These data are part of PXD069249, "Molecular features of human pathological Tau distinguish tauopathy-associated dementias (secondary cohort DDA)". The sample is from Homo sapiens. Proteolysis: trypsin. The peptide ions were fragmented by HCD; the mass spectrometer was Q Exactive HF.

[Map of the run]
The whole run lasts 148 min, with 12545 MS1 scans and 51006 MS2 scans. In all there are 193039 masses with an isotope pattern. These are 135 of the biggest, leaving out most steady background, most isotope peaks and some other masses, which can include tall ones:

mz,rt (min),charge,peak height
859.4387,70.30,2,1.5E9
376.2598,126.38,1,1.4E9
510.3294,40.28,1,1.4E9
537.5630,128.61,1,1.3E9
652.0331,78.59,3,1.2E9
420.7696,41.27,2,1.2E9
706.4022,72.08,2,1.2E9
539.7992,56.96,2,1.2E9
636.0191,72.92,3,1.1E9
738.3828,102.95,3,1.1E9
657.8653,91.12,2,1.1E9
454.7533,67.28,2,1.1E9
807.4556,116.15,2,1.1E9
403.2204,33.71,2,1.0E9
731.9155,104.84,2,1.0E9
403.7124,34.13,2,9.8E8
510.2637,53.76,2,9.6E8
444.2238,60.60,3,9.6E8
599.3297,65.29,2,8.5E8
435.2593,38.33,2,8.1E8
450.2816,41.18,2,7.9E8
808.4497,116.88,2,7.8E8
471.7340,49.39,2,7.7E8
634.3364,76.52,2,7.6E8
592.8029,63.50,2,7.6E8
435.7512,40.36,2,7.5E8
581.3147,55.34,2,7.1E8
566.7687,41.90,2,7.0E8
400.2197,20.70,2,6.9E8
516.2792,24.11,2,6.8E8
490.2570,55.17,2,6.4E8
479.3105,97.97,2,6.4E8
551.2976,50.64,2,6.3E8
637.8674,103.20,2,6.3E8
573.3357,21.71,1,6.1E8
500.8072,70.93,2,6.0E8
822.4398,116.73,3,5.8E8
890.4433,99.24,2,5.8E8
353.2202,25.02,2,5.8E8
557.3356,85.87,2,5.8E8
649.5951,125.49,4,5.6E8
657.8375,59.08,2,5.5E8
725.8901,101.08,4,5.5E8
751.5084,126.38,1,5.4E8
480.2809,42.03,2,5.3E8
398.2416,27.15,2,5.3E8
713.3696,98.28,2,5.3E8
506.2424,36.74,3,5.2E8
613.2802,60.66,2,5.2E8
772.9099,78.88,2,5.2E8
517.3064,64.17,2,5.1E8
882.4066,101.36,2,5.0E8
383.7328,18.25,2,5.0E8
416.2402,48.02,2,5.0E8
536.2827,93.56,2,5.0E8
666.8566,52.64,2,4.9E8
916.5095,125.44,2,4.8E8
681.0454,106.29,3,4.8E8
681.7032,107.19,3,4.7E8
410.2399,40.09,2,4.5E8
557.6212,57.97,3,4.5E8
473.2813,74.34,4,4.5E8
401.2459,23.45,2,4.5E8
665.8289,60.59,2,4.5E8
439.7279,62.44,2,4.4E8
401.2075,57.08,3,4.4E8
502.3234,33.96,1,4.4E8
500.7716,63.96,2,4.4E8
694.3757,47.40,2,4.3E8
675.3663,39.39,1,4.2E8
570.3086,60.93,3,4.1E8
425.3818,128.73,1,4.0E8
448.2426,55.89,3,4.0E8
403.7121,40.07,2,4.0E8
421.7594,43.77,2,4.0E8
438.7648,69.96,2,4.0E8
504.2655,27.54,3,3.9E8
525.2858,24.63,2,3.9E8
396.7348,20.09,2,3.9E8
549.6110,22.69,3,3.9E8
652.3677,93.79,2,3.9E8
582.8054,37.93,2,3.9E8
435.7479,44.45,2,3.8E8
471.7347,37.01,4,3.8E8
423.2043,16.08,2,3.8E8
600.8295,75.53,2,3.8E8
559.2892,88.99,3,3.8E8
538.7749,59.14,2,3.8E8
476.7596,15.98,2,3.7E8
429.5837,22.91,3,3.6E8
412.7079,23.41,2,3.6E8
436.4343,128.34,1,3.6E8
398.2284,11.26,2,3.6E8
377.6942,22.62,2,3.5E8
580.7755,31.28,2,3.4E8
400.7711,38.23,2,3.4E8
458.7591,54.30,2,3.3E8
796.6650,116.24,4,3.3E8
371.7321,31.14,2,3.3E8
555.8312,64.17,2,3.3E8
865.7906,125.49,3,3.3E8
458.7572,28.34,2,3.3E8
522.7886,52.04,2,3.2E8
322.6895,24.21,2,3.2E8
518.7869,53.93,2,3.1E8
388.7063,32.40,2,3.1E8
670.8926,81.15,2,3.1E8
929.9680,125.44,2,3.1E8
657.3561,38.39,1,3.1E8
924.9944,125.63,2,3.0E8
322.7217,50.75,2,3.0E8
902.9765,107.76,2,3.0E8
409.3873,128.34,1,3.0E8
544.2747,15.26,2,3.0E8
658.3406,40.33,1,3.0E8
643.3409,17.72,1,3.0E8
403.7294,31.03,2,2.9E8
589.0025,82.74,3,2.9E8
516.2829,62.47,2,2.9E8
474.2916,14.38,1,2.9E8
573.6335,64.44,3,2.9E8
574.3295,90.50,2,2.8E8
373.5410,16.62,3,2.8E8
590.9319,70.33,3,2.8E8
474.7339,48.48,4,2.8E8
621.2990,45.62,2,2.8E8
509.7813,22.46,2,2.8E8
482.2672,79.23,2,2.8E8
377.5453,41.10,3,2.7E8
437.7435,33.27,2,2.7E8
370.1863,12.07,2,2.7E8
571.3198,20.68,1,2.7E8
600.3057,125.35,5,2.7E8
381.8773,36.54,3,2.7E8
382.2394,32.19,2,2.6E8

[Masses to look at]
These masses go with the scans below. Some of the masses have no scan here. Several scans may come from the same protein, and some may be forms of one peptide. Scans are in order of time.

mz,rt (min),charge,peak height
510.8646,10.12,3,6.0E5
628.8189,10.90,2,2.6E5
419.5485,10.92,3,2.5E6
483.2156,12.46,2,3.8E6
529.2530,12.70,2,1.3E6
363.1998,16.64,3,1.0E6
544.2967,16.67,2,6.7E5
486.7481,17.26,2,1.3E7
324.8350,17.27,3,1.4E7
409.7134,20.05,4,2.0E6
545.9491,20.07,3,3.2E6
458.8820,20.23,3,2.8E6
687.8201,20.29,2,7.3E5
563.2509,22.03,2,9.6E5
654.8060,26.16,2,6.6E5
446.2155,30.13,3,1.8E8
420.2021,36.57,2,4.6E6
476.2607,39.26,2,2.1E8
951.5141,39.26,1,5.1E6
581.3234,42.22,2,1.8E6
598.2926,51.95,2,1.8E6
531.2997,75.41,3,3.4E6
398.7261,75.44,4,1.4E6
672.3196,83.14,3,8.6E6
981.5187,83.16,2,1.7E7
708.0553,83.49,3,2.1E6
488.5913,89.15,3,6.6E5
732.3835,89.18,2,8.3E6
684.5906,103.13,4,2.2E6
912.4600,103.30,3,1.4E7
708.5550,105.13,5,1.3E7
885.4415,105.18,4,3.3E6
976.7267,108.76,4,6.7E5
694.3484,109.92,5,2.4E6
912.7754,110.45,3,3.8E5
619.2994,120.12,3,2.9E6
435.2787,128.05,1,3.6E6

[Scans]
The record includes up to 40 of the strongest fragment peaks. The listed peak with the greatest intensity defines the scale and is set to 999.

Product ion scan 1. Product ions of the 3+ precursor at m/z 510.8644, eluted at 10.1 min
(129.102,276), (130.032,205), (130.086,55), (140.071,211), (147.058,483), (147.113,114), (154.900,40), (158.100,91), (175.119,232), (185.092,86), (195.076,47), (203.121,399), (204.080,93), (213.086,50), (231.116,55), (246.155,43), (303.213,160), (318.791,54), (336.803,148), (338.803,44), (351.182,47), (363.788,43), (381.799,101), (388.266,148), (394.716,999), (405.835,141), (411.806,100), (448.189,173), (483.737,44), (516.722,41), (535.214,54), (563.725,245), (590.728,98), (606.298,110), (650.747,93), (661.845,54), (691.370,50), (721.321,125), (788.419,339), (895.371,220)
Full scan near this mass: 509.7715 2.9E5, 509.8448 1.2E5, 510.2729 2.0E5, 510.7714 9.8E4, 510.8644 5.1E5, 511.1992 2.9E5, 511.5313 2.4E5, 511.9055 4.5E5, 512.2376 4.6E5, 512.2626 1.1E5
Matched peaks: y1 = 175.119 | b2-H2O = 213.086 | y2 = 303.213 | y6^2+ = 448.189 | y7^2+ = 535.214 | y8^2+ = 563.725 | y4 = 606.298 | y9^2+ = 650.747 | y5 = 721.321 | y6 = 895.371
Top hit: ETC(+71.04)GC(+71.04)C(+71.04)DC(+71.04)EKR
Confidence: 0.99
Protein: Collagen alpha-2(VI) chain (COL6A2, P12110)

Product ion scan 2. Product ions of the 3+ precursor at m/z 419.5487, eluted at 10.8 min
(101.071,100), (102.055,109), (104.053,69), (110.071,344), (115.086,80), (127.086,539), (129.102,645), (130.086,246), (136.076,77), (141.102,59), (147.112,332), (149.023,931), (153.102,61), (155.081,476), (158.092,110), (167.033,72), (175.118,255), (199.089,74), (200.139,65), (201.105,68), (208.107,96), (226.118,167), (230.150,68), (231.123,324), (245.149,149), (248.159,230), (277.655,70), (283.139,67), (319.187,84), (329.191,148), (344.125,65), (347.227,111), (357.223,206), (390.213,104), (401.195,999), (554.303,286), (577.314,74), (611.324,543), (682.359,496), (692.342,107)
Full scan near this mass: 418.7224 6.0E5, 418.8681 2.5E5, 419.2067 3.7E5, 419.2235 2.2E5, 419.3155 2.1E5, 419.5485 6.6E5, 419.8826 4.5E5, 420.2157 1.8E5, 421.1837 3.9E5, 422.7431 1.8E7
Matched peaks: immonium E = 102.055 | immonium M = 104.053 | immonium H = 110.071 | y1-H2O = 129.102 | y1-NH3 = 130.086 | y1 = 147.112 | b2 = 200.139 | y2-H2O = 230.150 | y2 = 248.159 | b3-H2O = 319.187 | y3 = 347.227 | y5 = 577.314 | y6 = 692.342
Top hit: AKHPMDTEVTK
Confidence: 0.99
Protein: AP-2 complex subunit alpha-2 (AP2A2, O94973)

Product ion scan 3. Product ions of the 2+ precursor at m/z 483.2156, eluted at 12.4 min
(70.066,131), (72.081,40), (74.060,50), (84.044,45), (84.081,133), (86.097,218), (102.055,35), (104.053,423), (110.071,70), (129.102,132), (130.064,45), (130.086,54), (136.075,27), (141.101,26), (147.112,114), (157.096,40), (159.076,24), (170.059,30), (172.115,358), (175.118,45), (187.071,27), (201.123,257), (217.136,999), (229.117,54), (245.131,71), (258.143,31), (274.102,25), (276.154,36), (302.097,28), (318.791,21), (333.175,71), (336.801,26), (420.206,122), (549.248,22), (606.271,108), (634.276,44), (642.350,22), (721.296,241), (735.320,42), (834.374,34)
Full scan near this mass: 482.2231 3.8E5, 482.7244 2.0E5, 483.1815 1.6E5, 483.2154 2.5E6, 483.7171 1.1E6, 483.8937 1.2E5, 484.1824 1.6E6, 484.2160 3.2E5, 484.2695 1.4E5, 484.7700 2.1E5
Matched peaks: immonium E-H2O = 84.044 | immonium K-NH3 = 84.081 | immonium L/I = 86.097 | immonium E = 102.055 | immonium M = 104.053 | y1-H2O = 129.102 | y1-NH3 = 130.086 | y1 = 147.112 | internal GE-CO = 159.076 | internal GE = 187.071 | internal ID-CO = 201.123 | a2 = 217.136 | internal ID = 229.117 | b2 = 245.131 | y2-H2O = 258.143 | internal GES = 274.102 | y2 = 276.154 | internal DGE = 302.097 | y3 = 333.175 | y4 = 420.206 | y5 = 549.248 | y6 = 606.271 | y7 = 721.296 | y8 = 834.374
Top hit: MIDGESGEK
Confidence: 0.99
Protein: Voltage-dependent calcium channel subunit alpha-2/delta-1 (CACNA2D1, P54289)

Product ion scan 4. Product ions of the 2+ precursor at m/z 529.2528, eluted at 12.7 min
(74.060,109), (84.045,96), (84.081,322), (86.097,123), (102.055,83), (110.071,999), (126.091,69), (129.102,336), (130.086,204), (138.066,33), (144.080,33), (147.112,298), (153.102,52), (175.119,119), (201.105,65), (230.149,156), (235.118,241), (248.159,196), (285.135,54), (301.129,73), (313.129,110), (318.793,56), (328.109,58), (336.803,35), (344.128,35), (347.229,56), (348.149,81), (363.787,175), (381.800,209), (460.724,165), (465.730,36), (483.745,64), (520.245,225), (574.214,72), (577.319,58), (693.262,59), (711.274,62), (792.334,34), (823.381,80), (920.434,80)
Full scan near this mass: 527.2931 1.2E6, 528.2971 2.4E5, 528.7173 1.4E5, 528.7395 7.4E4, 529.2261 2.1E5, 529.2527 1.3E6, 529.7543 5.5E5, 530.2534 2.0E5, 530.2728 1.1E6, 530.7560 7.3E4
Compared with scan 2, the neutral mass is about 199.13 Da lighter. Recurring here: that scan's y1, y2, y3 and y5.
Matched peaks: immonium T = 74.060 | immonium E-H2O = 84.045 | immonium K-NH3 = 84.081 | immonium E = 102.055 | immonium H = 110.071 | y1-H2O = 129.102 | y1-NH3 = 130.086 | y1 = 147.112 | y2-H2O = 230.149 | b2 = 235.118 | y2 = 248.159 | internal PMD = 344.128 | y3 = 347.229 | b3-H2O = 348.149 | y8^2+ = 460.724 | prec-H2O^2+ = 520.245 | internal PMDTE = 574.214 | y5 = 577.319 | b6-H2O = 693.262 | b6 = 711.274 | b7-H2O = 792.334 | y7 = 823.381 | y8 = 920.434
Top hit: HPMDTEVTK
Confidence: 0.99
Protein: AP-2 complex subunit alpha-2 (AP2A2, O94973)

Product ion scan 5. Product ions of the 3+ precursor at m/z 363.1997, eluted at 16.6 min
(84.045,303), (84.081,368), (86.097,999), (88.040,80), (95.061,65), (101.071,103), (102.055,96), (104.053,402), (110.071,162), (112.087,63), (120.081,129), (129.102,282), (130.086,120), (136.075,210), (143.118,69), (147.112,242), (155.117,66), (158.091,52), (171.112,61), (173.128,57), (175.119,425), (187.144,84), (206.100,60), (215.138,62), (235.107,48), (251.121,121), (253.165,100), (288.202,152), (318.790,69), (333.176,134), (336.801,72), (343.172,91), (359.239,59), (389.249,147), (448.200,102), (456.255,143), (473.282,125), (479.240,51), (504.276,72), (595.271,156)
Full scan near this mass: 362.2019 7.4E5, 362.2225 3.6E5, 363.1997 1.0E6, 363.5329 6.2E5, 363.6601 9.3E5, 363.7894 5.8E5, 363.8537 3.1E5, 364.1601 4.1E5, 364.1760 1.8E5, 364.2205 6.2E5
Matched peaks: immonium Q-NH3 = 84.045 | immonium L/I = 86.097 | immonium D = 88.040 | immonium Q = 101.071 | immonium R-NH3 = 112.087 | y1-NH3 = 158.091 | y1 = 175.119 | b2-NH3 = 253.165 | y2 = 288.202 | internal RAD = 343.172 | y3 = 389.249 | b4 = 456.255 | y8-NH3^2+ = 479.240 | y4 = 504.276
Top hit: IRADQDTIR
Confidence: 0.95
Protein: Neuronal pentraxin receptor (NPTXR, O95502)

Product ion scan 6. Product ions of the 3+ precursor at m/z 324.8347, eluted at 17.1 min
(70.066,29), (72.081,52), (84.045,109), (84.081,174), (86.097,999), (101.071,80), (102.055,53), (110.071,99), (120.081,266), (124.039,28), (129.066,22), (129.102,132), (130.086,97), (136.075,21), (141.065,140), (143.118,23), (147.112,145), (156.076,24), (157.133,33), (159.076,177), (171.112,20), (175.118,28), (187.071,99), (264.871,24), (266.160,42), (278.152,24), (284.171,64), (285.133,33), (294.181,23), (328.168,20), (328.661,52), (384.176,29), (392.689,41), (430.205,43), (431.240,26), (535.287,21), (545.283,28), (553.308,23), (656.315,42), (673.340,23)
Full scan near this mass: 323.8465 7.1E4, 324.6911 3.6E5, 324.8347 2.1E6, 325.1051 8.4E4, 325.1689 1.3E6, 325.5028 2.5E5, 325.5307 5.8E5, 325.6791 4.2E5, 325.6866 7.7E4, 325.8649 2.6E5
Matched peaks: immonium E-H2O = 84.045 | immonium K-NH3 = 84.081 | immonium L/I = 86.097 | immonium Q = 101.071 | immonium E = 102.055 | immonium H = 110.071 | immonium F = 120.081 | y1-H2O = 129.102 | y1-NH3 = 130.086 | a2 = 143.118 | y1 = 147.112 | internal GE-CO = 159.076 | b2 = 171.112 | internal GE = 187.071 | y2-H2O = 266.160 | y2 = 284.171 | internal FH = 285.133 | y5-NH3^2+ = 328.661 | y6-H2O^2+ = 392.689 | y7^2+ = 430.205 | y3 = 431.240 | y4 = 545.283 | y5-NH3 = 656.315 | y5 = 673.340
Top hit: LGEQNFHK
Confidence: 0.99
Protein: Collagen alpha-2(VI) chain (COL6A2, P12110)

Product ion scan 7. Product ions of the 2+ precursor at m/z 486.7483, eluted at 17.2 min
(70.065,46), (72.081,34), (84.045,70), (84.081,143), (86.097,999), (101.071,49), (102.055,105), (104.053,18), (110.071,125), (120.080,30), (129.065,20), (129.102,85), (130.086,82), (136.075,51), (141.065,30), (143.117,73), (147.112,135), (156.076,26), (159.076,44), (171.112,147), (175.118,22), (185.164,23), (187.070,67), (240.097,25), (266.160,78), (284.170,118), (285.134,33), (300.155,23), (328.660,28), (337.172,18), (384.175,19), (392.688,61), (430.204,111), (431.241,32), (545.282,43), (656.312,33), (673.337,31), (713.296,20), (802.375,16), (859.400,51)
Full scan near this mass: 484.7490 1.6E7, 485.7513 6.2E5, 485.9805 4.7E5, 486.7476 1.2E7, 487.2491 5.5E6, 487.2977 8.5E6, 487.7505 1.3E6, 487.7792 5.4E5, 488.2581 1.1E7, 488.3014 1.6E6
Same neutral mass as scan 6, in a different charge state and at about the same time. Recurring here: that scan's b2, y1, y2, y3, y4, y5 and y7^2+.
Matched peaks: immonium E-H2O = 84.045 | immonium K-NH3 = 84.081 | immonium L/I = 86.097 | immonium Q = 101.071 | immonium E = 102.055 | immonium H = 110.071 | immonium F = 120.080 | y1-H2O = 129.102 | y1-NH3 = 130.086 | a2 = 143.117 | y1 = 147.112 | internal GE-CO = 159.076 | b2 = 171.112 | internal GE = 187.070 | y2-H2O = 266.160 | y2 = 284.170 | internal FH = 285.134 | b3 = 300.155 | y5-NH3^2+ = 328.660 | y5^2+ = 337.172 | y6-H2O^2+ = 392.688 | y7^2+ = 430.204 | y3 = 431.241 | y4 = 545.282 | y5-NH3 = 656.312 | y5 = 673.337 | y6 = 802.375 | y7 = 859.400
Top hit: LGEQNFHK
Confidence: 0.99
Protein: Collagen alpha-2(VI) chain (COL6A2, P12110)

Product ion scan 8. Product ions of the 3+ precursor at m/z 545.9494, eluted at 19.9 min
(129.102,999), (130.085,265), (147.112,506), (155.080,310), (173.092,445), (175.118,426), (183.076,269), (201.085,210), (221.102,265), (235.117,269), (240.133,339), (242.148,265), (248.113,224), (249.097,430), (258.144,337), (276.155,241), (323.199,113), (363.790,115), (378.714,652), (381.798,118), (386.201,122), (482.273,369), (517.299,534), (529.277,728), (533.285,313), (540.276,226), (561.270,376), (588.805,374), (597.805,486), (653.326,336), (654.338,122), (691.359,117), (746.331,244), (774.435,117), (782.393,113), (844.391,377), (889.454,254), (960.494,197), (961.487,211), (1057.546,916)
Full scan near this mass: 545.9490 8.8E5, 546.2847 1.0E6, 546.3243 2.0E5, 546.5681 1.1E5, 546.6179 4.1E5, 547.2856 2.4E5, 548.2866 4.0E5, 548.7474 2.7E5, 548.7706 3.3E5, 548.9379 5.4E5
Matched peaks: y1-H2O = 129.102 | y1-NH3 = 130.085 | y1 = 147.112 | a2 = 173.092 | b2-H2O = 183.076 | b2 = 201.085 | internal HP = 235.117 | internal IQ = 242.148 | y2-H2O = 258.144 | y2 = 276.155 | y5^2+ = 323.199 | y6-H2O^2+ = 378.714 | y3-H2O = 386.201 | y4 = 517.299 | y9^2+ = 529.277 | prec-NH3^3+ = 540.276 | b5-H2O = 561.270 | y10-H2O^2+ = 588.805 | y10^2+ = 597.805 | y11-NH3^2+ = 653.326 | internal PADEKL = 654.338 | y6 = 774.435 | b8-H2O = 844.391 | y7 = 889.454 | y8 = 960.494 | y9 = 1057.546
Top hit: EAIQHPADEKLQEK
Confidence: 0.99
Protein: CYFIP-related Rac1 interactor B (CYRIB, Q9NUQ9)

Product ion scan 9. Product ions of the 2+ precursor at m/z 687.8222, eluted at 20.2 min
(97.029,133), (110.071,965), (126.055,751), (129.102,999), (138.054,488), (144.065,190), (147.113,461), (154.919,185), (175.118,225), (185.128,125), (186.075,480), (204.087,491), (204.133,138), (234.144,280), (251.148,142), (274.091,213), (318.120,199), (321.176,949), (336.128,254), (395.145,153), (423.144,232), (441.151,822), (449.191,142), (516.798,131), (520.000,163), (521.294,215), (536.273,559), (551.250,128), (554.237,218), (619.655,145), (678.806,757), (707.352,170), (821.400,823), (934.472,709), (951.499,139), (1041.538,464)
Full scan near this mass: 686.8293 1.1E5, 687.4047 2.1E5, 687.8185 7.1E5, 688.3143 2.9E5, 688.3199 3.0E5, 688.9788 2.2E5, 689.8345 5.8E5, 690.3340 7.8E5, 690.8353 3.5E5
Matched peaks: immonium H = 110.071 | y1-H2O = 129.102 | y1 = 147.113 | y2 = 234.144 | internal HL = 251.148 | y3 = 321.176 | b3-H2O = 423.144 | b3 = 441.151 | y5 = 521.294 | y10^2+ = 536.273 | b4 = 554.237 | prec-H2O^2+ = 678.806 | y7 = 707.352 | y8 = 821.400 | y9 = 934.472
Top hit: EC(+71.04)HLNADTVSSK
Confidence: 0.99
Protein: AP-2 complex subunit beta (AP2B1, P63010)

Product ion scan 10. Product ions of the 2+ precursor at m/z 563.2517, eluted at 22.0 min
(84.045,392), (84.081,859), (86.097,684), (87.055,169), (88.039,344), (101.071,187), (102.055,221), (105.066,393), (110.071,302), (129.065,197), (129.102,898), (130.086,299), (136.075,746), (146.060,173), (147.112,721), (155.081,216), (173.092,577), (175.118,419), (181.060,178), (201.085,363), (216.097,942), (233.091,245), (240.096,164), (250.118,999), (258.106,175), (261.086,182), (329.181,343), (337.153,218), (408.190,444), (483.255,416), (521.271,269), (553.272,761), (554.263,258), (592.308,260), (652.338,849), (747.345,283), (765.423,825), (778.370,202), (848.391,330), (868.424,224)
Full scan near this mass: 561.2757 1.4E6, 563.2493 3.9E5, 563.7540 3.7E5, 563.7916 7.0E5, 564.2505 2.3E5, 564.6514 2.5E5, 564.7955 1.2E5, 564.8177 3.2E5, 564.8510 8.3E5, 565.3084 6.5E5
Matched peaks: immonium E-H2O = 84.045 | immonium K-NH3 = 84.081 | immonium L/I = 86.097 | immonium D = 88.039 | immonium E = 102.055 | y1-H2O = 129.102 | y1-NH3 = 130.086 | y1 = 147.112 | a2 = 173.092 | b2 = 201.085 | y2-NH3 = 233.091 | y2 = 250.118 | internal DAA = 258.106 | y3 = 337.153 | y4 = 408.190 | y5 = 521.271 | y6 = 592.308 | y8 = 778.370
Top hit: AEM(+15.99)DAAIASCK
Confidence: 0.99
Protein: Methylmalonate-semialdehyde/malonate-semialdehyde dehydrogenase [acylating], mitochondrial (ALDH6A1, Q02252)

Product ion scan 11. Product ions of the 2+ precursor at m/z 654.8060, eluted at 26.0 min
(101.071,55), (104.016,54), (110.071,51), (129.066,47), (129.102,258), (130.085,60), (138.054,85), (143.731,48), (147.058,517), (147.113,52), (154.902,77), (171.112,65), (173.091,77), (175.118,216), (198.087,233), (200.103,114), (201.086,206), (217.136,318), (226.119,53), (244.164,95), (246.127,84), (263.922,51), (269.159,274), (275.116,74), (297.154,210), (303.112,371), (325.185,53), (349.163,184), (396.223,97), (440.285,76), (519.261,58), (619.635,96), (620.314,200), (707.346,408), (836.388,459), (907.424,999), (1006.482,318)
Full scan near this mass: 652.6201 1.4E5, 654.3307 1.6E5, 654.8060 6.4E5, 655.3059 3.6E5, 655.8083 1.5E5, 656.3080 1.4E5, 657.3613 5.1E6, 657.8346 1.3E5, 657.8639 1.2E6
Matched peaks: a2 = 101.071 | b2 = 129.066 | internal VA = 171.112 | internal TA = 173.091 | y1 = 175.118 | internal AE = 201.086 | a3 = 275.116 | b3 = 303.112 | y2 = 349.163 | y4 = 519.261 | y5 = 620.314 | y6 = 707.346 | y7 = 836.388 | y8 = 907.424 | y9 = 1006.482
Top hit: AGC(+71.04)VAESTAVC(+71.04)R
Confidence: 0.99
Protein: IgGFc-binding protein (FCGBP, Q9Y6R7)

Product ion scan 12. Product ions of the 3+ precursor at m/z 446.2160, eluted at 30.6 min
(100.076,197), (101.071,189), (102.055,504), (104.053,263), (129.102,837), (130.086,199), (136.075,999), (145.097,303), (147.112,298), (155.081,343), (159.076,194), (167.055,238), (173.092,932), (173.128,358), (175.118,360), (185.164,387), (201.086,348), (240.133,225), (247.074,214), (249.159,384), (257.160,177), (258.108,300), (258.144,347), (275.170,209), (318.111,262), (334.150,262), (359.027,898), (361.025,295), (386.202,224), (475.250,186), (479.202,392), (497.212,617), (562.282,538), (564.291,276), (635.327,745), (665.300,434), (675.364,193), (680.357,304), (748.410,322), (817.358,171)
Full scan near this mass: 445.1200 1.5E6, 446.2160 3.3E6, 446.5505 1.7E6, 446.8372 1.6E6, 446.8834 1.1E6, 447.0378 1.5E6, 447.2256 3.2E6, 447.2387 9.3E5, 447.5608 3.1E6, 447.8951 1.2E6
Matched peaks: immonium E = 102.055 | immonium M = 104.053 | a2 = 173.092 | y1 = 175.118 | b2 = 201.086 | internal DAA = 258.108 | internal MDA = 318.111 | y4 = 564.291 | y5 = 635.327 | y6 = 748.410
Top hit: AEMDAAIASC(+71.04)KR
Confidence: 0.90
Protein: Methylmalonate-semialdehyde/malonate-semialdehyde dehydrogenase [acylating], mitochondrial (ALDH6A1, Q02252)

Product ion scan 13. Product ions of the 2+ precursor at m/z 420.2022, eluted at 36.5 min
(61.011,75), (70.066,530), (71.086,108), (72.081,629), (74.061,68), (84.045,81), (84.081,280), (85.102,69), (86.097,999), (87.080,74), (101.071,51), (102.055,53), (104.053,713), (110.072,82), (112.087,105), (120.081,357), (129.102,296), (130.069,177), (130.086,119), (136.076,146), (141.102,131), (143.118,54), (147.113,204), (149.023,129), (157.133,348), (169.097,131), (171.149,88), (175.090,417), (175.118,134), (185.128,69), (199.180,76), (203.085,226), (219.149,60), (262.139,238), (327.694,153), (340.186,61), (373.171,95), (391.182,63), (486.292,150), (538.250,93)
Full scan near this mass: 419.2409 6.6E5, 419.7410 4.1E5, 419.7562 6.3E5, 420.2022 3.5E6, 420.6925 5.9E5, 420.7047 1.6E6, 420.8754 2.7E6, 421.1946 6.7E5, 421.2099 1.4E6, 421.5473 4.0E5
Matched peaks: immonium V = 72.081 | immonium E-H2O = 84.045 | immonium K-NH3 = 84.081 | immonium E = 102.055 | immonium M = 104.053 | immonium F = 120.081 | y1-H2O = 129.102 | y1-NH3 = 130.086 | y1 = 147.113 | a2 = 175.090 | b2 = 203.085 | y2 = 262.139 | y3-H2O = 373.171 | y3 = 391.182 | y4 = 538.250
Top hit: MAVFEDK
Confidence: 0.99
Protein: Proteasome subunit beta type-7 (PSMB7, Q99436)

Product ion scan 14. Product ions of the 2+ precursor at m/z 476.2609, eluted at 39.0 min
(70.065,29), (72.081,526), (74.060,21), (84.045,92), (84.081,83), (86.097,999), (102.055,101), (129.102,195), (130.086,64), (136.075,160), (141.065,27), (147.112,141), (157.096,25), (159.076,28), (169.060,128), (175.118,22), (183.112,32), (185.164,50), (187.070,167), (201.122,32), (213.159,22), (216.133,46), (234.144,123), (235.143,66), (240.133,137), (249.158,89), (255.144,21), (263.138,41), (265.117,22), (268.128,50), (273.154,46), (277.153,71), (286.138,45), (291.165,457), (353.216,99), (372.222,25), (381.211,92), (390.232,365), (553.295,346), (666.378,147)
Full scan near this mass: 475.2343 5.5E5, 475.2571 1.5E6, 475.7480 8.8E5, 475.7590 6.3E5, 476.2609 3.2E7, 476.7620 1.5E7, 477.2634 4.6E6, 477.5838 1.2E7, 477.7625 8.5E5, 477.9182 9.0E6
Matched peaks: immonium V = 72.081 | immonium E-H2O = 84.045 | immonium K-NH3 = 84.081 | immonium L/I = 86.097 | a1 = 102.055 | y1-H2O = 129.102 | y1-NH3 = 130.086 | immonium Y = 136.075 | y1 = 147.112 | internal GV = 157.096 | a2 = 159.076 | b2-H2O = 169.060 | internal VL-CO = 185.164 | b2 = 187.070 | internal VL = 213.159 | y2-H2O = 216.133 | y2 = 234.144 | internal YV-CO = 235.143 | internal YV = 263.138 | b3-H2O = 268.128 | y3-H2O = 273.154 | y5^2+ = 277.153 | b3 = 286.138 | y3 = 291.165 | y4-H2O = 372.222 | b4-H2O = 381.211 | y4 = 390.232 | y5 = 553.295 | y6 = 666.378
Top hit: EGVLYVGSK
Confidence: 0.99
Protein: Alpha-synuclein (SNCA, P37840) (or a close relative)

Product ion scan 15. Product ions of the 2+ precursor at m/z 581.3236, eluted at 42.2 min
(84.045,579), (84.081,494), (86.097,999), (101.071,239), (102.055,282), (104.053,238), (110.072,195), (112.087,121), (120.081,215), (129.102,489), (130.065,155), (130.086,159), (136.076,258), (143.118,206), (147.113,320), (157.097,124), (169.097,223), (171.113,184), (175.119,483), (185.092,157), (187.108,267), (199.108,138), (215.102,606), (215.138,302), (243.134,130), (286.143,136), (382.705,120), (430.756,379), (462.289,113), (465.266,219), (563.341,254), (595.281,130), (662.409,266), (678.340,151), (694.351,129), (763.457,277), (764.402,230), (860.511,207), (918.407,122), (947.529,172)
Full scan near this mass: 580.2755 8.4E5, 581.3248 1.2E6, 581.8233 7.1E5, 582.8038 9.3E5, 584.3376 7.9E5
Matched peaks: immonium K-NH3 = 84.081 | immonium L/I = 86.097 | y1-H2O = 129.102 | y1-NH3 = 130.086 | y1 = 147.113 | internal SP-CO = 157.097 | internal PT-CO = 171.113 | internal SP = 185.092 | a2 = 187.108 | internal PT = 199.108 | b2 = 215.102 | internal TL = 215.138 | y8^2+ = 430.756 | y4 = 462.289 | y9-H2O^2+ = 465.266 | y5 = 563.341 | y6 = 662.409 | y7 = 763.457 | y8 = 860.511 | y9 = 947.529
Top hit: VDSPTVTTTLK
Confidence: 0.99
Protein: Kinesin light chain 1 (KLC1, Q07866)

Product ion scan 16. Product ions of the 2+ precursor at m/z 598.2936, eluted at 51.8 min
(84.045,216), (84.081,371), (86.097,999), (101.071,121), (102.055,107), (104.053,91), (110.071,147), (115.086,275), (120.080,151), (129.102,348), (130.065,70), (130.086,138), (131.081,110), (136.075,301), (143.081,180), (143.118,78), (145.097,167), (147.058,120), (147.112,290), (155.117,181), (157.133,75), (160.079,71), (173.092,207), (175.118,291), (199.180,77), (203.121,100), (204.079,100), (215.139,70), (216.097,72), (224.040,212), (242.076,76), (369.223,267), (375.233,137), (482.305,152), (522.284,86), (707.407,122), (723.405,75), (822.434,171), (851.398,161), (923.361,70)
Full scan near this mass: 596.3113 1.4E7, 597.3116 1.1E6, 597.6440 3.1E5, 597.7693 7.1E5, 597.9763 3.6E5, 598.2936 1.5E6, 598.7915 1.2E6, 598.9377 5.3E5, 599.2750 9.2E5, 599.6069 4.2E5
Matched peaks: immonium K-NH3 = 84.081 | a2 = 115.086 | immonium F = 120.080 | y1-H2O = 129.102 | y1-NH3 = 130.086 | b2 = 143.081 | y1 = 147.112 | y6 = 707.407 | y7 = 822.434
Top hit: AAGC(+71.04)DFTNVVK
Confidence: 0.90
Protein: 2-iminobutanoate/2-iminopropanoate deaminase (RIDA, P52758)

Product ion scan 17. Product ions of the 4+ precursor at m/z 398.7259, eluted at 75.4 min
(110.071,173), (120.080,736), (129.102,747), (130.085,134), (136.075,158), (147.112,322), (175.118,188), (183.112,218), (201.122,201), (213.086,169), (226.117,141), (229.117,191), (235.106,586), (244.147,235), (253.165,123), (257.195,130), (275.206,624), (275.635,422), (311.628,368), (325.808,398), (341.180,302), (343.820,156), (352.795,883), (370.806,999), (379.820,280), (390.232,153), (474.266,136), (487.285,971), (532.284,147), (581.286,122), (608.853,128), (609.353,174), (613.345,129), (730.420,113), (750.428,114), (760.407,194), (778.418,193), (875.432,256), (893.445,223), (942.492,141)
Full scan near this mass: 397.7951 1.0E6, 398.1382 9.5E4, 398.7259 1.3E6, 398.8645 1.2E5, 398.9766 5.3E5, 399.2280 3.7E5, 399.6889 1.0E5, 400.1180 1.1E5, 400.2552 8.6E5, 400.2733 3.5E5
Matched peaks: immonium F = 120.080 | y1-H2O = 129.102 | y1-NH3 = 130.085 | immonium Y = 136.075 | y1 = 147.112 | a2 = 201.122 | b2 = 229.117 | y4^2+ = 244.147 | y2-H2O = 257.195 | y2 = 275.206 | internal PN(+0.98)K = 341.180 | y3 = 390.232 | y8^2+ = 474.266 | y4 = 487.285 | internal DFLR = 532.284 | y10^2+ = 608.853 | y10^2+ 13C = 609.353
Top hit: LDFLRPYTVPN(+0.98)KK
Confidence: 0.99
Protein: Proteasome subunit beta type-7 (PSMB7, Q99436)

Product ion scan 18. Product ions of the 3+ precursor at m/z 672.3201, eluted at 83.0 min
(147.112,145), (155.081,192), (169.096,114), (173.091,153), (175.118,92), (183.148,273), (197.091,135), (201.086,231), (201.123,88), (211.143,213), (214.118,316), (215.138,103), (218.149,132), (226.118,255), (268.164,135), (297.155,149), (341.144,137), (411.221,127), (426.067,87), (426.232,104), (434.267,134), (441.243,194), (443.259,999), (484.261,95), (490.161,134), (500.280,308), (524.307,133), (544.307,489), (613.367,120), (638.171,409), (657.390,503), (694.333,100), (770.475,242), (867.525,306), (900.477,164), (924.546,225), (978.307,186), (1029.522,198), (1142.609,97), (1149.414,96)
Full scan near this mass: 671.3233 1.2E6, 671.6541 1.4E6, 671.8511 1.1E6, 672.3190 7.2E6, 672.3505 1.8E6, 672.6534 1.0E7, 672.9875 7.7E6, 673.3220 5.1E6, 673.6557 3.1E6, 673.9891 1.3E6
Matched peaks: y1 = 147.112 | internal PG = 155.081 | internal PL-CO = 183.148 | b2-NH3 = 197.091 | y2-NH3 = 201.123 | internal PL = 211.143 | b2 = 214.118 | internal IT = 215.138 | y2 = 218.149 | internal QP = 226.118 | internal LGP = 268.164 | internal PQA = 297.155 | internal PGAD = 341.144 | y4-NH3 = 426.232 | y8^2+ = 434.267 | y4 = 443.259 | y5 = 544.307 | b6 = 638.171 | y6 = 657.390 | y7 = 770.475 | y8 = 867.525 | y9 = 924.546 | b10 = 978.307
Top hit: VNAGDQPGADLGPLITPQAK + an iron(III) ion in place of three protons (+52.911 Da) (site open)
Confidence: 0.90
Protein: Methylmalonate-semialdehyde/malonate-semialdehyde dehydrogenase [acylating], mitochondrial (ALDH6A1, Q02252)

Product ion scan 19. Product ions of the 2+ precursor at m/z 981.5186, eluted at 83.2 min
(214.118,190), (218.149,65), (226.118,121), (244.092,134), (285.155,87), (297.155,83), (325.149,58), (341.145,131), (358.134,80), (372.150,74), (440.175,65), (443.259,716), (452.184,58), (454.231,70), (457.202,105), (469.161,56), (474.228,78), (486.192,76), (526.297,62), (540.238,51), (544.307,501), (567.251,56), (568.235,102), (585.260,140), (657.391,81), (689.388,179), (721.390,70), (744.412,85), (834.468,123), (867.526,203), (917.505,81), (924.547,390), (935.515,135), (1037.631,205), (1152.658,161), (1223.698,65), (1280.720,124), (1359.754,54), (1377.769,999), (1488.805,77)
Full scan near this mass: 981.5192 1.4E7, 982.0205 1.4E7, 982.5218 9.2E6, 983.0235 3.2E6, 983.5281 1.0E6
Against scan 18, this peptide measures about 52.92 Da lighter. Recurring here: scan 18's b2, y2, y4, y5, y6, y8 and y9. Shifted by that mass: that scan's b6 to 585.260.
Matched peaks: b2 = 214.118 | y2 = 218.149 | internal QP = 226.118 | internal DQ = 244.092 | b3 = 285.155 | internal PQA = 297.155 | b4-NH3 = 325.149 | internal DQP = 341.145 | internal NAGD = 358.134 | internal AGDQ = 372.150 | b5-NH3 = 440.175 | y4 = 443.259 | internal PGADL = 454.231 | b5 = 457.202 | y5-H2O = 526.297 | y5 = 544.307 | b6-H2O = 567.251 | b6-NH3 = 568.235 | b6 = 585.260 | y6 = 657.391 | y14^2+ = 689.388 | y15-H2O^2+ = 744.412 | y8 = 867.526 | y9 = 924.547 | y10 = 1037.631 | y11 = 1152.658 | y12 = 1223.698 | y13 = 1280.720 | y14-H2O = 1359.754 | y14 = 1377.769 | y15-NH3 = 1488.805
Top hit: VNAGDQPGADLGPLITPQAK
Confidence: 0.99
Protein: Methylmalonate-semialdehyde/malonate-semialdehyde dehydrogenase [acylating], mitochondrial (ALDH6A1, Q02252)

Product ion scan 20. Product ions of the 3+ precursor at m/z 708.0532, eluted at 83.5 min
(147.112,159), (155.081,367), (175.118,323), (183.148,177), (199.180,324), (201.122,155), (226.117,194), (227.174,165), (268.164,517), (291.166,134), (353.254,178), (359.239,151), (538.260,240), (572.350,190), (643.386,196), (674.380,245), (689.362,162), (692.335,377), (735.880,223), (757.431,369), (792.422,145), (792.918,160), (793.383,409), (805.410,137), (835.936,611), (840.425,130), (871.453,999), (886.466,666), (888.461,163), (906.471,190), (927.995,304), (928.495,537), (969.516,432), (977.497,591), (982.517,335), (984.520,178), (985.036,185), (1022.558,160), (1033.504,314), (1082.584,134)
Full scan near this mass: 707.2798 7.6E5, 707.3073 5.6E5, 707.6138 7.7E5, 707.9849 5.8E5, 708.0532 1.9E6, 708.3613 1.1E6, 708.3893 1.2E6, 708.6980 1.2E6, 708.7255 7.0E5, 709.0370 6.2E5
Matched peaks: y1 = 147.112 | b2 = 155.081 | b3 = 268.164 | y3 = 291.166 | y15^2+ = 735.880 | y16^2+ = 792.422 | y16^2+ 13C = 792.918 | y17^2+ = 835.936 | y18^2+ = 871.453 | y19^2+ = 927.995 | y19^2+ 13C = 928.495 | y10 = 982.517 | b11 = 984.520
Top hit: GPLLASLSGSTRPPPIEASSGK
Confidence: 0.90
Protein: Multiple epidermal growth factor-like domains protein 8 (MEGF8, Q7Z7M0)

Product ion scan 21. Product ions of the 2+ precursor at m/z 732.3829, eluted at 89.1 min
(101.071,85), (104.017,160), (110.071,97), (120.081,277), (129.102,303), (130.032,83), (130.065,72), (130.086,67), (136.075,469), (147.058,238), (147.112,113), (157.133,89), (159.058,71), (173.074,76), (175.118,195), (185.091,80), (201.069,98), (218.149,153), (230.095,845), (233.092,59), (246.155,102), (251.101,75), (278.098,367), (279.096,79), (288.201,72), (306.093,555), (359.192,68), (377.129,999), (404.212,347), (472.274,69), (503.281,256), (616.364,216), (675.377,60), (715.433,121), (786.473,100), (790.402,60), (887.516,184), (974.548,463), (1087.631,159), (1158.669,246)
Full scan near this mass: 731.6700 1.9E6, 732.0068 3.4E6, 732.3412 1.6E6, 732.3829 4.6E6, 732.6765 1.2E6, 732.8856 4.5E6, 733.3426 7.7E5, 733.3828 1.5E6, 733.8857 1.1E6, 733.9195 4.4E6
Matched peaks: y1-H2O = 129.102 | y1-NH3 = 130.086 | a1 = 147.058 | y1 = 147.112 | y2 = 218.149 | a2 = 278.098 | b2 = 306.093 | internal STAV = 359.192 | b3 = 377.129 | y4 = 404.212 | y5 = 503.281 | y6 = 616.364 | y7 = 715.433 | y8 = 786.473 | y9 = 887.516 | y10 = 974.548 | y11 = 1087.631 | y12 = 1158.669
Top hit: C(+71.04)MALSTAVLVGEAK
Confidence: 0.99
Protein: Methylmalonate-semialdehyde/malonate-semialdehyde dehydrogenase [acylating], mitochondrial (ALDH6A1, Q02252)

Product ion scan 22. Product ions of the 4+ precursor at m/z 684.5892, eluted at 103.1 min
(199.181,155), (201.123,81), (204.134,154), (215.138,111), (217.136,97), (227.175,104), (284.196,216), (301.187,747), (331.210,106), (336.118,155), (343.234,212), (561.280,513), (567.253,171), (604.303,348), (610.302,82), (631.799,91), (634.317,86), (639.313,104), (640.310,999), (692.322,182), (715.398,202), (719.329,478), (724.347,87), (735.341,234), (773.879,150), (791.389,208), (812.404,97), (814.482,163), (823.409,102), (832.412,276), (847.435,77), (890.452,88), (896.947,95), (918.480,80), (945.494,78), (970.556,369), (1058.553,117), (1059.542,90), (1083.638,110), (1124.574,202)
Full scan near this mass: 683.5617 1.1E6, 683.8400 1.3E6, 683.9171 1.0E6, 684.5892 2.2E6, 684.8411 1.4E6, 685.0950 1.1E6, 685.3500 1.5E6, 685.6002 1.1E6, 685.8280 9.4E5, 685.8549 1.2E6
Matched peaks: b2 = 215.138 | y5 = 561.280 | y6 = 692.322 | y7 = 791.389 | y8 = 890.452 | y10 = 1058.553
Top hit: TITSQWKEEDATLSSPAVVMPTMGR
Confidence: 0.90
Protein: Methylmalonate-semialdehyde/malonate-semialdehyde dehydrogenase [acylating], mitochondrial (ALDH6A1, Q02252)

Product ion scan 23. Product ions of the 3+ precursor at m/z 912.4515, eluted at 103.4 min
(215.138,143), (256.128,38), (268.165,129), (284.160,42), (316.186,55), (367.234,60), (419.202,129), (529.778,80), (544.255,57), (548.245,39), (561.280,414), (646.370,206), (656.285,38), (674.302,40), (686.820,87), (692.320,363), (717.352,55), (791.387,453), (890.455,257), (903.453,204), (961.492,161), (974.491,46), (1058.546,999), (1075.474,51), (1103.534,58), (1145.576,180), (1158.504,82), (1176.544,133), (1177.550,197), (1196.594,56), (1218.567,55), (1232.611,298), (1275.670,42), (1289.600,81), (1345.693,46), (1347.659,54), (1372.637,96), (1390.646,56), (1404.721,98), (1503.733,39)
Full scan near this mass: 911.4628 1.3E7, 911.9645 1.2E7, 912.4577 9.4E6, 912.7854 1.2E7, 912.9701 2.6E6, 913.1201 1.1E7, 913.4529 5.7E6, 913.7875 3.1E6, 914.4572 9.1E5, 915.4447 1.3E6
The same neutral mass as scan 22, at another charge and at about the same time. Recurring here: scan 22's b2, y5, y6, y7, y8 and y10.
Matched peaks: b2 = 215.138 | internal SPA = 256.128 | internal PAV = 268.165 | b3 = 316.186 | internal PAVV = 367.234 | y10^2+ = 529.778 | y5-NH3 = 544.255 | y5 = 561.280 | b12-H2O^2+ = 686.820 | y6 = 692.320 | b6 = 717.352 | y7 = 791.387 | y8 = 890.455 | y9 = 961.492 | b8 = 974.491 | y10 = 1058.546 | b9 = 1103.534 | y11 = 1145.576 | b10 = 1218.567 | y12 = 1232.611 | b11 = 1289.600 | y13 = 1345.693 | b12-H2O = 1372.637 | b12 = 1390.646 | b13 = 1503.733
Top hit: TITSQWKEEDATLSSPAVVMPTMGR
Confidence: 0.99
Protein: Methylmalonate-semialdehyde/malonate-semialdehyde dehydrogenase [acylating], mitochondrial (ALDH6A1, Q02252)
Likely also present: RFDEILEASDGIMVAR, charge 2, m/z 911.46; its peaks: b3 = 419.202 | b4 = 548.245 | y6 = 646.370 | b7 = 903.453 | b10 = 1176.544

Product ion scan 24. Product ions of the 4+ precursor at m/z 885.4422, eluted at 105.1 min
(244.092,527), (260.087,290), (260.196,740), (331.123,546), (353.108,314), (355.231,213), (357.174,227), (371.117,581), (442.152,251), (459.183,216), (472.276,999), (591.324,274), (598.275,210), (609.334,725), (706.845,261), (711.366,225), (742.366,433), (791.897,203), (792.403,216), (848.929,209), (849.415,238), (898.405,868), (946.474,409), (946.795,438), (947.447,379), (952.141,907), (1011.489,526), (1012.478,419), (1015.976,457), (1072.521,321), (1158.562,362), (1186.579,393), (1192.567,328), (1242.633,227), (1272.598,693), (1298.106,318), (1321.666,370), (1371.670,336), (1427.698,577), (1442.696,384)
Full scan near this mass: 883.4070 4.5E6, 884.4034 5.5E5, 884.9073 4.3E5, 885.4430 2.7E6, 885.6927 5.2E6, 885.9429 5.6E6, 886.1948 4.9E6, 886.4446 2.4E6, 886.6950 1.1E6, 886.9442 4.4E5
Matched peaks: internal QD = 244.092 | internal DSG = 260.087 | y2 = 260.196 | internal QDS = 331.123 | b3 = 355.231 | internal LQD = 357.174 | y4 = 472.276 | y5-H2O = 591.324 | y5 = 609.334 | y7 = 898.405 | y16^2+ = 947.447 | y25^3+ = 952.141 | y8 = 1011.489 | y17^2+ = 1015.976 | y18^2+ = 1072.521 | y9 = 1158.562 | y21^2+ = 1242.633 | y10 = 1272.598 | y23^2+ = 1321.666 | y11 = 1371.670 | y25^2+ = 1427.698 | y12 = 1442.696
Top hit: LLQDSGAPDGTLNIIHGQHEAVNFIC(+71.04)DHPDIK
Confidence: 0.99
Protein: Methylmalonate-semialdehyde/malonate-semialdehyde dehydrogenase [acylating], mitochondrial (ALDH6A1, Q02252)

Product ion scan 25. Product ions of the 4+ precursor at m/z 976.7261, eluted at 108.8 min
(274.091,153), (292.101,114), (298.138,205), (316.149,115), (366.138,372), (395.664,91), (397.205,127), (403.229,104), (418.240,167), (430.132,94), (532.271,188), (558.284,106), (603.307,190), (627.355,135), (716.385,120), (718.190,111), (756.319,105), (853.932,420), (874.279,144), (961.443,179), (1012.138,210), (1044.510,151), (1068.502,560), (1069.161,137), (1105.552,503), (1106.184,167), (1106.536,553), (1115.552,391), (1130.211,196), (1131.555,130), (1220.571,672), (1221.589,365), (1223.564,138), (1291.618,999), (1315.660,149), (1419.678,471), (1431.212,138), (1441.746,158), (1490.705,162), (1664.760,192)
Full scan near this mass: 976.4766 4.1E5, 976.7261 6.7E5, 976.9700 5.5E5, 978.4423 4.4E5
Matched peaks: b3-H2O = 298.138 | b3 = 316.149 | b4-H2O = 397.205 | y9^2+ = 558.284 | y5 = 627.355 | y8 = 1044.510 | y9 = 1115.552 | y21^2+ = 1291.618 | y11 = 1315.660
Top hit: DVTVTAIGIGDMFHEKHESENLYSIAC(+71.04)DKPQQVR via the M+2 peak
Confidence: 0.40
Not ruled out: DVTVTAIGIGDMFHEKHESEN(+0.98)LYSIAC(+71.04)DKPQQVR via the M+1 peak, probability 0.20
The extra dalton could be deamidation or an isotope peak.
Protein: Collagen alpha-2(VI) chain (COL6A2, P12110), if the peptide is right

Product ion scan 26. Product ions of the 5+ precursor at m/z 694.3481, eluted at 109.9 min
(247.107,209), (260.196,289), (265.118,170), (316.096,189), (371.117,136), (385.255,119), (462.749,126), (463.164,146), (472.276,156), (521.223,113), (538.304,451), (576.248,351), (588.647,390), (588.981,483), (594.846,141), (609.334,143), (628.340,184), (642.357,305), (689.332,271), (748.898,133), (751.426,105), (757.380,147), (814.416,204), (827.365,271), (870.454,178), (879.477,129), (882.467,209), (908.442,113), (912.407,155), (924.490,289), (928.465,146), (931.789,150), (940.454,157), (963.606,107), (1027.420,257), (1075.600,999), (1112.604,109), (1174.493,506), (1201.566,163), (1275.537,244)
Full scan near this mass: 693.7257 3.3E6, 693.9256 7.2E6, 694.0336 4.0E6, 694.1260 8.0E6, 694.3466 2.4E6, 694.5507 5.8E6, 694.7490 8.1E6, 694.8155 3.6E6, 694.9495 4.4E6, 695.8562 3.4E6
Relative to scan 24, this peptide measures about 71.04 Da lighter. Shared peaks include that scan's y2, y4 and y5. Shifted by that mass: scan 24's y7 to 827.365, y8 to 940.454, y10 to 1201.566.
Matched peaks: y2 = 260.196 | y4 = 472.276 | y5 = 609.334 | b16-H2O^2+ = 814.416 | y7 = 827.365 | y8 = 940.454 | y10 = 1201.566
Top hit: LLQDSGAPDGTLNIIHGQHEAVNFICDHPDIK
Confidence: 0.60
Protein: Methylmalonate-semialdehyde/malonate-semialdehyde dehydrogenase [acylating], mitochondrial (ALDH6A1, Q02252), if the peptide is right

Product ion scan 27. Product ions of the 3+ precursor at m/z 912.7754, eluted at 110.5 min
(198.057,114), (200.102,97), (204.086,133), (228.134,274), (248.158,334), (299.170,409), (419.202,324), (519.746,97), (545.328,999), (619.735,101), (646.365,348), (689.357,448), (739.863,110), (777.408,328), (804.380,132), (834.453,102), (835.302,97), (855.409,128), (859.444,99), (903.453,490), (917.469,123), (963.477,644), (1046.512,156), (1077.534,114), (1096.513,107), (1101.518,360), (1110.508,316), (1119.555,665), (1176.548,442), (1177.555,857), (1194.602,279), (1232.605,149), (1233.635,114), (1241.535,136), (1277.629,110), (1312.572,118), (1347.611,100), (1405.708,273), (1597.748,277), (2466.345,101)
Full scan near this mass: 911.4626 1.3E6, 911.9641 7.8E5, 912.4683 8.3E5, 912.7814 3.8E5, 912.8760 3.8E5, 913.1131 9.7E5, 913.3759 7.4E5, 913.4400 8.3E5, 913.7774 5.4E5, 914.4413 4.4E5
Matched peaks: internal QV = 228.134 | y2 = 248.158 | b3 = 299.170 | y5 = 545.328 | b14-NH3^2+ = 739.863 | y7 = 777.408 | b8 = 834.453 | y9 = 963.477 | y10-CH4SO = 1046.512 | b10-H2O = 1077.534 | b20^2+ = 1096.513 | y10 = 1110.508 | b11-NH3 = 1177.555 | b11 = 1194.602 | y11 = 1241.535 | b12-H2O = 1277.629
Top hit: GLQVVEHAC(+71.04)SVTSLMM(+15.99)GETMPSITK
Confidence: 0.90
Protein: Methylmalonate-semialdehyde/malonate-semialdehyde dehydrogenase [acylating], mitochondrial (ALDH6A1, Q02252)
Likely also present: RFDEILEASDGIMVAR, charge 2, m/z 911.46; its peaks: b3 = 419.202 | y6 = 646.365 | b7 = 903.453 | b10 = 1176.548

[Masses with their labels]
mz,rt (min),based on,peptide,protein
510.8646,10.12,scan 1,ETC(+71.04)GC(+71.04)C(+71.04)DC(+71.04)EKR,COL6A2
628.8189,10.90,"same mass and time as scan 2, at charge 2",AKHPMDTEVTK,AP2A2
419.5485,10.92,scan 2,AKHPMDTEVTK,AP2A2
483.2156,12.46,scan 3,MIDGESGEK,CACNA2D1
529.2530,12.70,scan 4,HPMDTEVTK,AP2A2
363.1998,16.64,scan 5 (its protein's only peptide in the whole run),IRADQDTIR,NPTXR (rests on one peptide)
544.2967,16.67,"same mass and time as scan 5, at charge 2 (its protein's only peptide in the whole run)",IRADQDTIR,NPTXR (rests on one peptide)
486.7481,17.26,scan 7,LGEQNFHK,COL6A2
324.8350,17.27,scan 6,LGEQNFHK,COL6A2
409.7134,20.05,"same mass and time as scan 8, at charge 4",EAIQHPADEKLQEK,CYRIB
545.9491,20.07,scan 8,EAIQHPADEKLQEK,CYRIB
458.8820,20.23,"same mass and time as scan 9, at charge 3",EC(+71.04)HLNADTVSSK,AP2B1
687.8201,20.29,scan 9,EC(+71.04)HLNADTVSSK,AP2B1
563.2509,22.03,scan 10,AEM(+15.99)DAAIASCK,ALDH6A1
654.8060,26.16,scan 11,AGC(+71.04)VAESTAVC(+71.04)R,FCGBP
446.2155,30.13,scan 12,AEMDAAIASC(+71.04)KR,ALDH6A1
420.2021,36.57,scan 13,MAVFEDK,PSMB7
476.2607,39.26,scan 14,EGVLYVGSK,SNCA (or a close relative)
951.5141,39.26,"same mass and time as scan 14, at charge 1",EGVLYVGSK,SNCA (or a close relative)
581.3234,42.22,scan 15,VDSPTVTTTLK,KLC1
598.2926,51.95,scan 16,AAGC(+71.04)DFTNVVK,RIDA
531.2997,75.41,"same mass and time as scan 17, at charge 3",LDFLRPYTVPN(+0.98)KK,PSMB7
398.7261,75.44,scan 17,LDFLRPYTVPN(+0.98)KK,PSMB7
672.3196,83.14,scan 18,VNAGDQPGADLGPLITPQAK with an iron(III) ion in place of three protons (+52.911 Da) (unlocalised),ALDH6A1
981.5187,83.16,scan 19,VNAGDQPGADLGPLITPQAK,ALDH6A1
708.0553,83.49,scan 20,GPLLASLSGSTRPPPIEASSGK,MEGF8
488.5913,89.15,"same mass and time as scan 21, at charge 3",C(+71.04)MALSTAVLVGEAK,ALDH6A1
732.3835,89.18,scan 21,C(+71.04)MALSTAVLVGEAK,ALDH6A1
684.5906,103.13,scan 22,TITSQWKEEDATLSSPAVVMPTMGR,ALDH6A1
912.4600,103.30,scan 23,TITSQWKEEDATLSSPAVVMPTMGR,ALDH6A1
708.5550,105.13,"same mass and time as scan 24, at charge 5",LLQDSGAPDGTLNIIHGQHEAVNFIC(+71.04)DHPDIK,ALDH6A1
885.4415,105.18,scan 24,LLQDSGAPDGTLNIIHGQHEAVNFIC(+71.04)DHPDIK,ALDH6A1
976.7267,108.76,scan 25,DVTVTAIGIGDMFHEKHESENLYSIAC(+71.04)DKPQQVR via the M+2 peak (only a guess),"COL6A2, if the peptide is right"
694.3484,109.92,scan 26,LLQDSGAPDGTLNIIHGQHEAVNFICDHPDIK (uncertain),"ALDH6A1, if the peptide is right"
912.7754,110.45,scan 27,GLQVVEHAC(+71.04)SVTSLMM(+15.99)GETMPSITK,ALDH6A1
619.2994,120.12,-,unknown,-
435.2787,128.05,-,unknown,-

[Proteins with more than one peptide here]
- Scans 1, 6 and 7: 2 peptides of Collagen alpha-2(VI) chain (COL6A2, P12110). These scans cover residues 600-610 and 844-851 of its 1019 residues. Scan 25 may belong here too.
- Scans 2 and 4: 2 peptides of AP-2 complex subunit alpha-2 (AP2A2, O94973). These scans cover residues 857-867 of its 939 residues.
- Scans 10, 12, 18, 19, 21, 22, 23, 24 and 27: 7 peptides of Methylmalonate-semialdehyde/malonate-semialdehyde dehydrogenase [acylating], mitochondrial (ALDH6A1, Q02252). These scans cover residues 77-88, 141-165, 224-255, 317-330, 345-364 and 511-535 of its 535 residues. Scan 26 may belong here too.
- Scans 13 and 17: 2 peptides of Proteasome subunit beta type-7 (PSMB7, Q99436). These scans cover residues 178-184 and 226-238 of its 277 residues.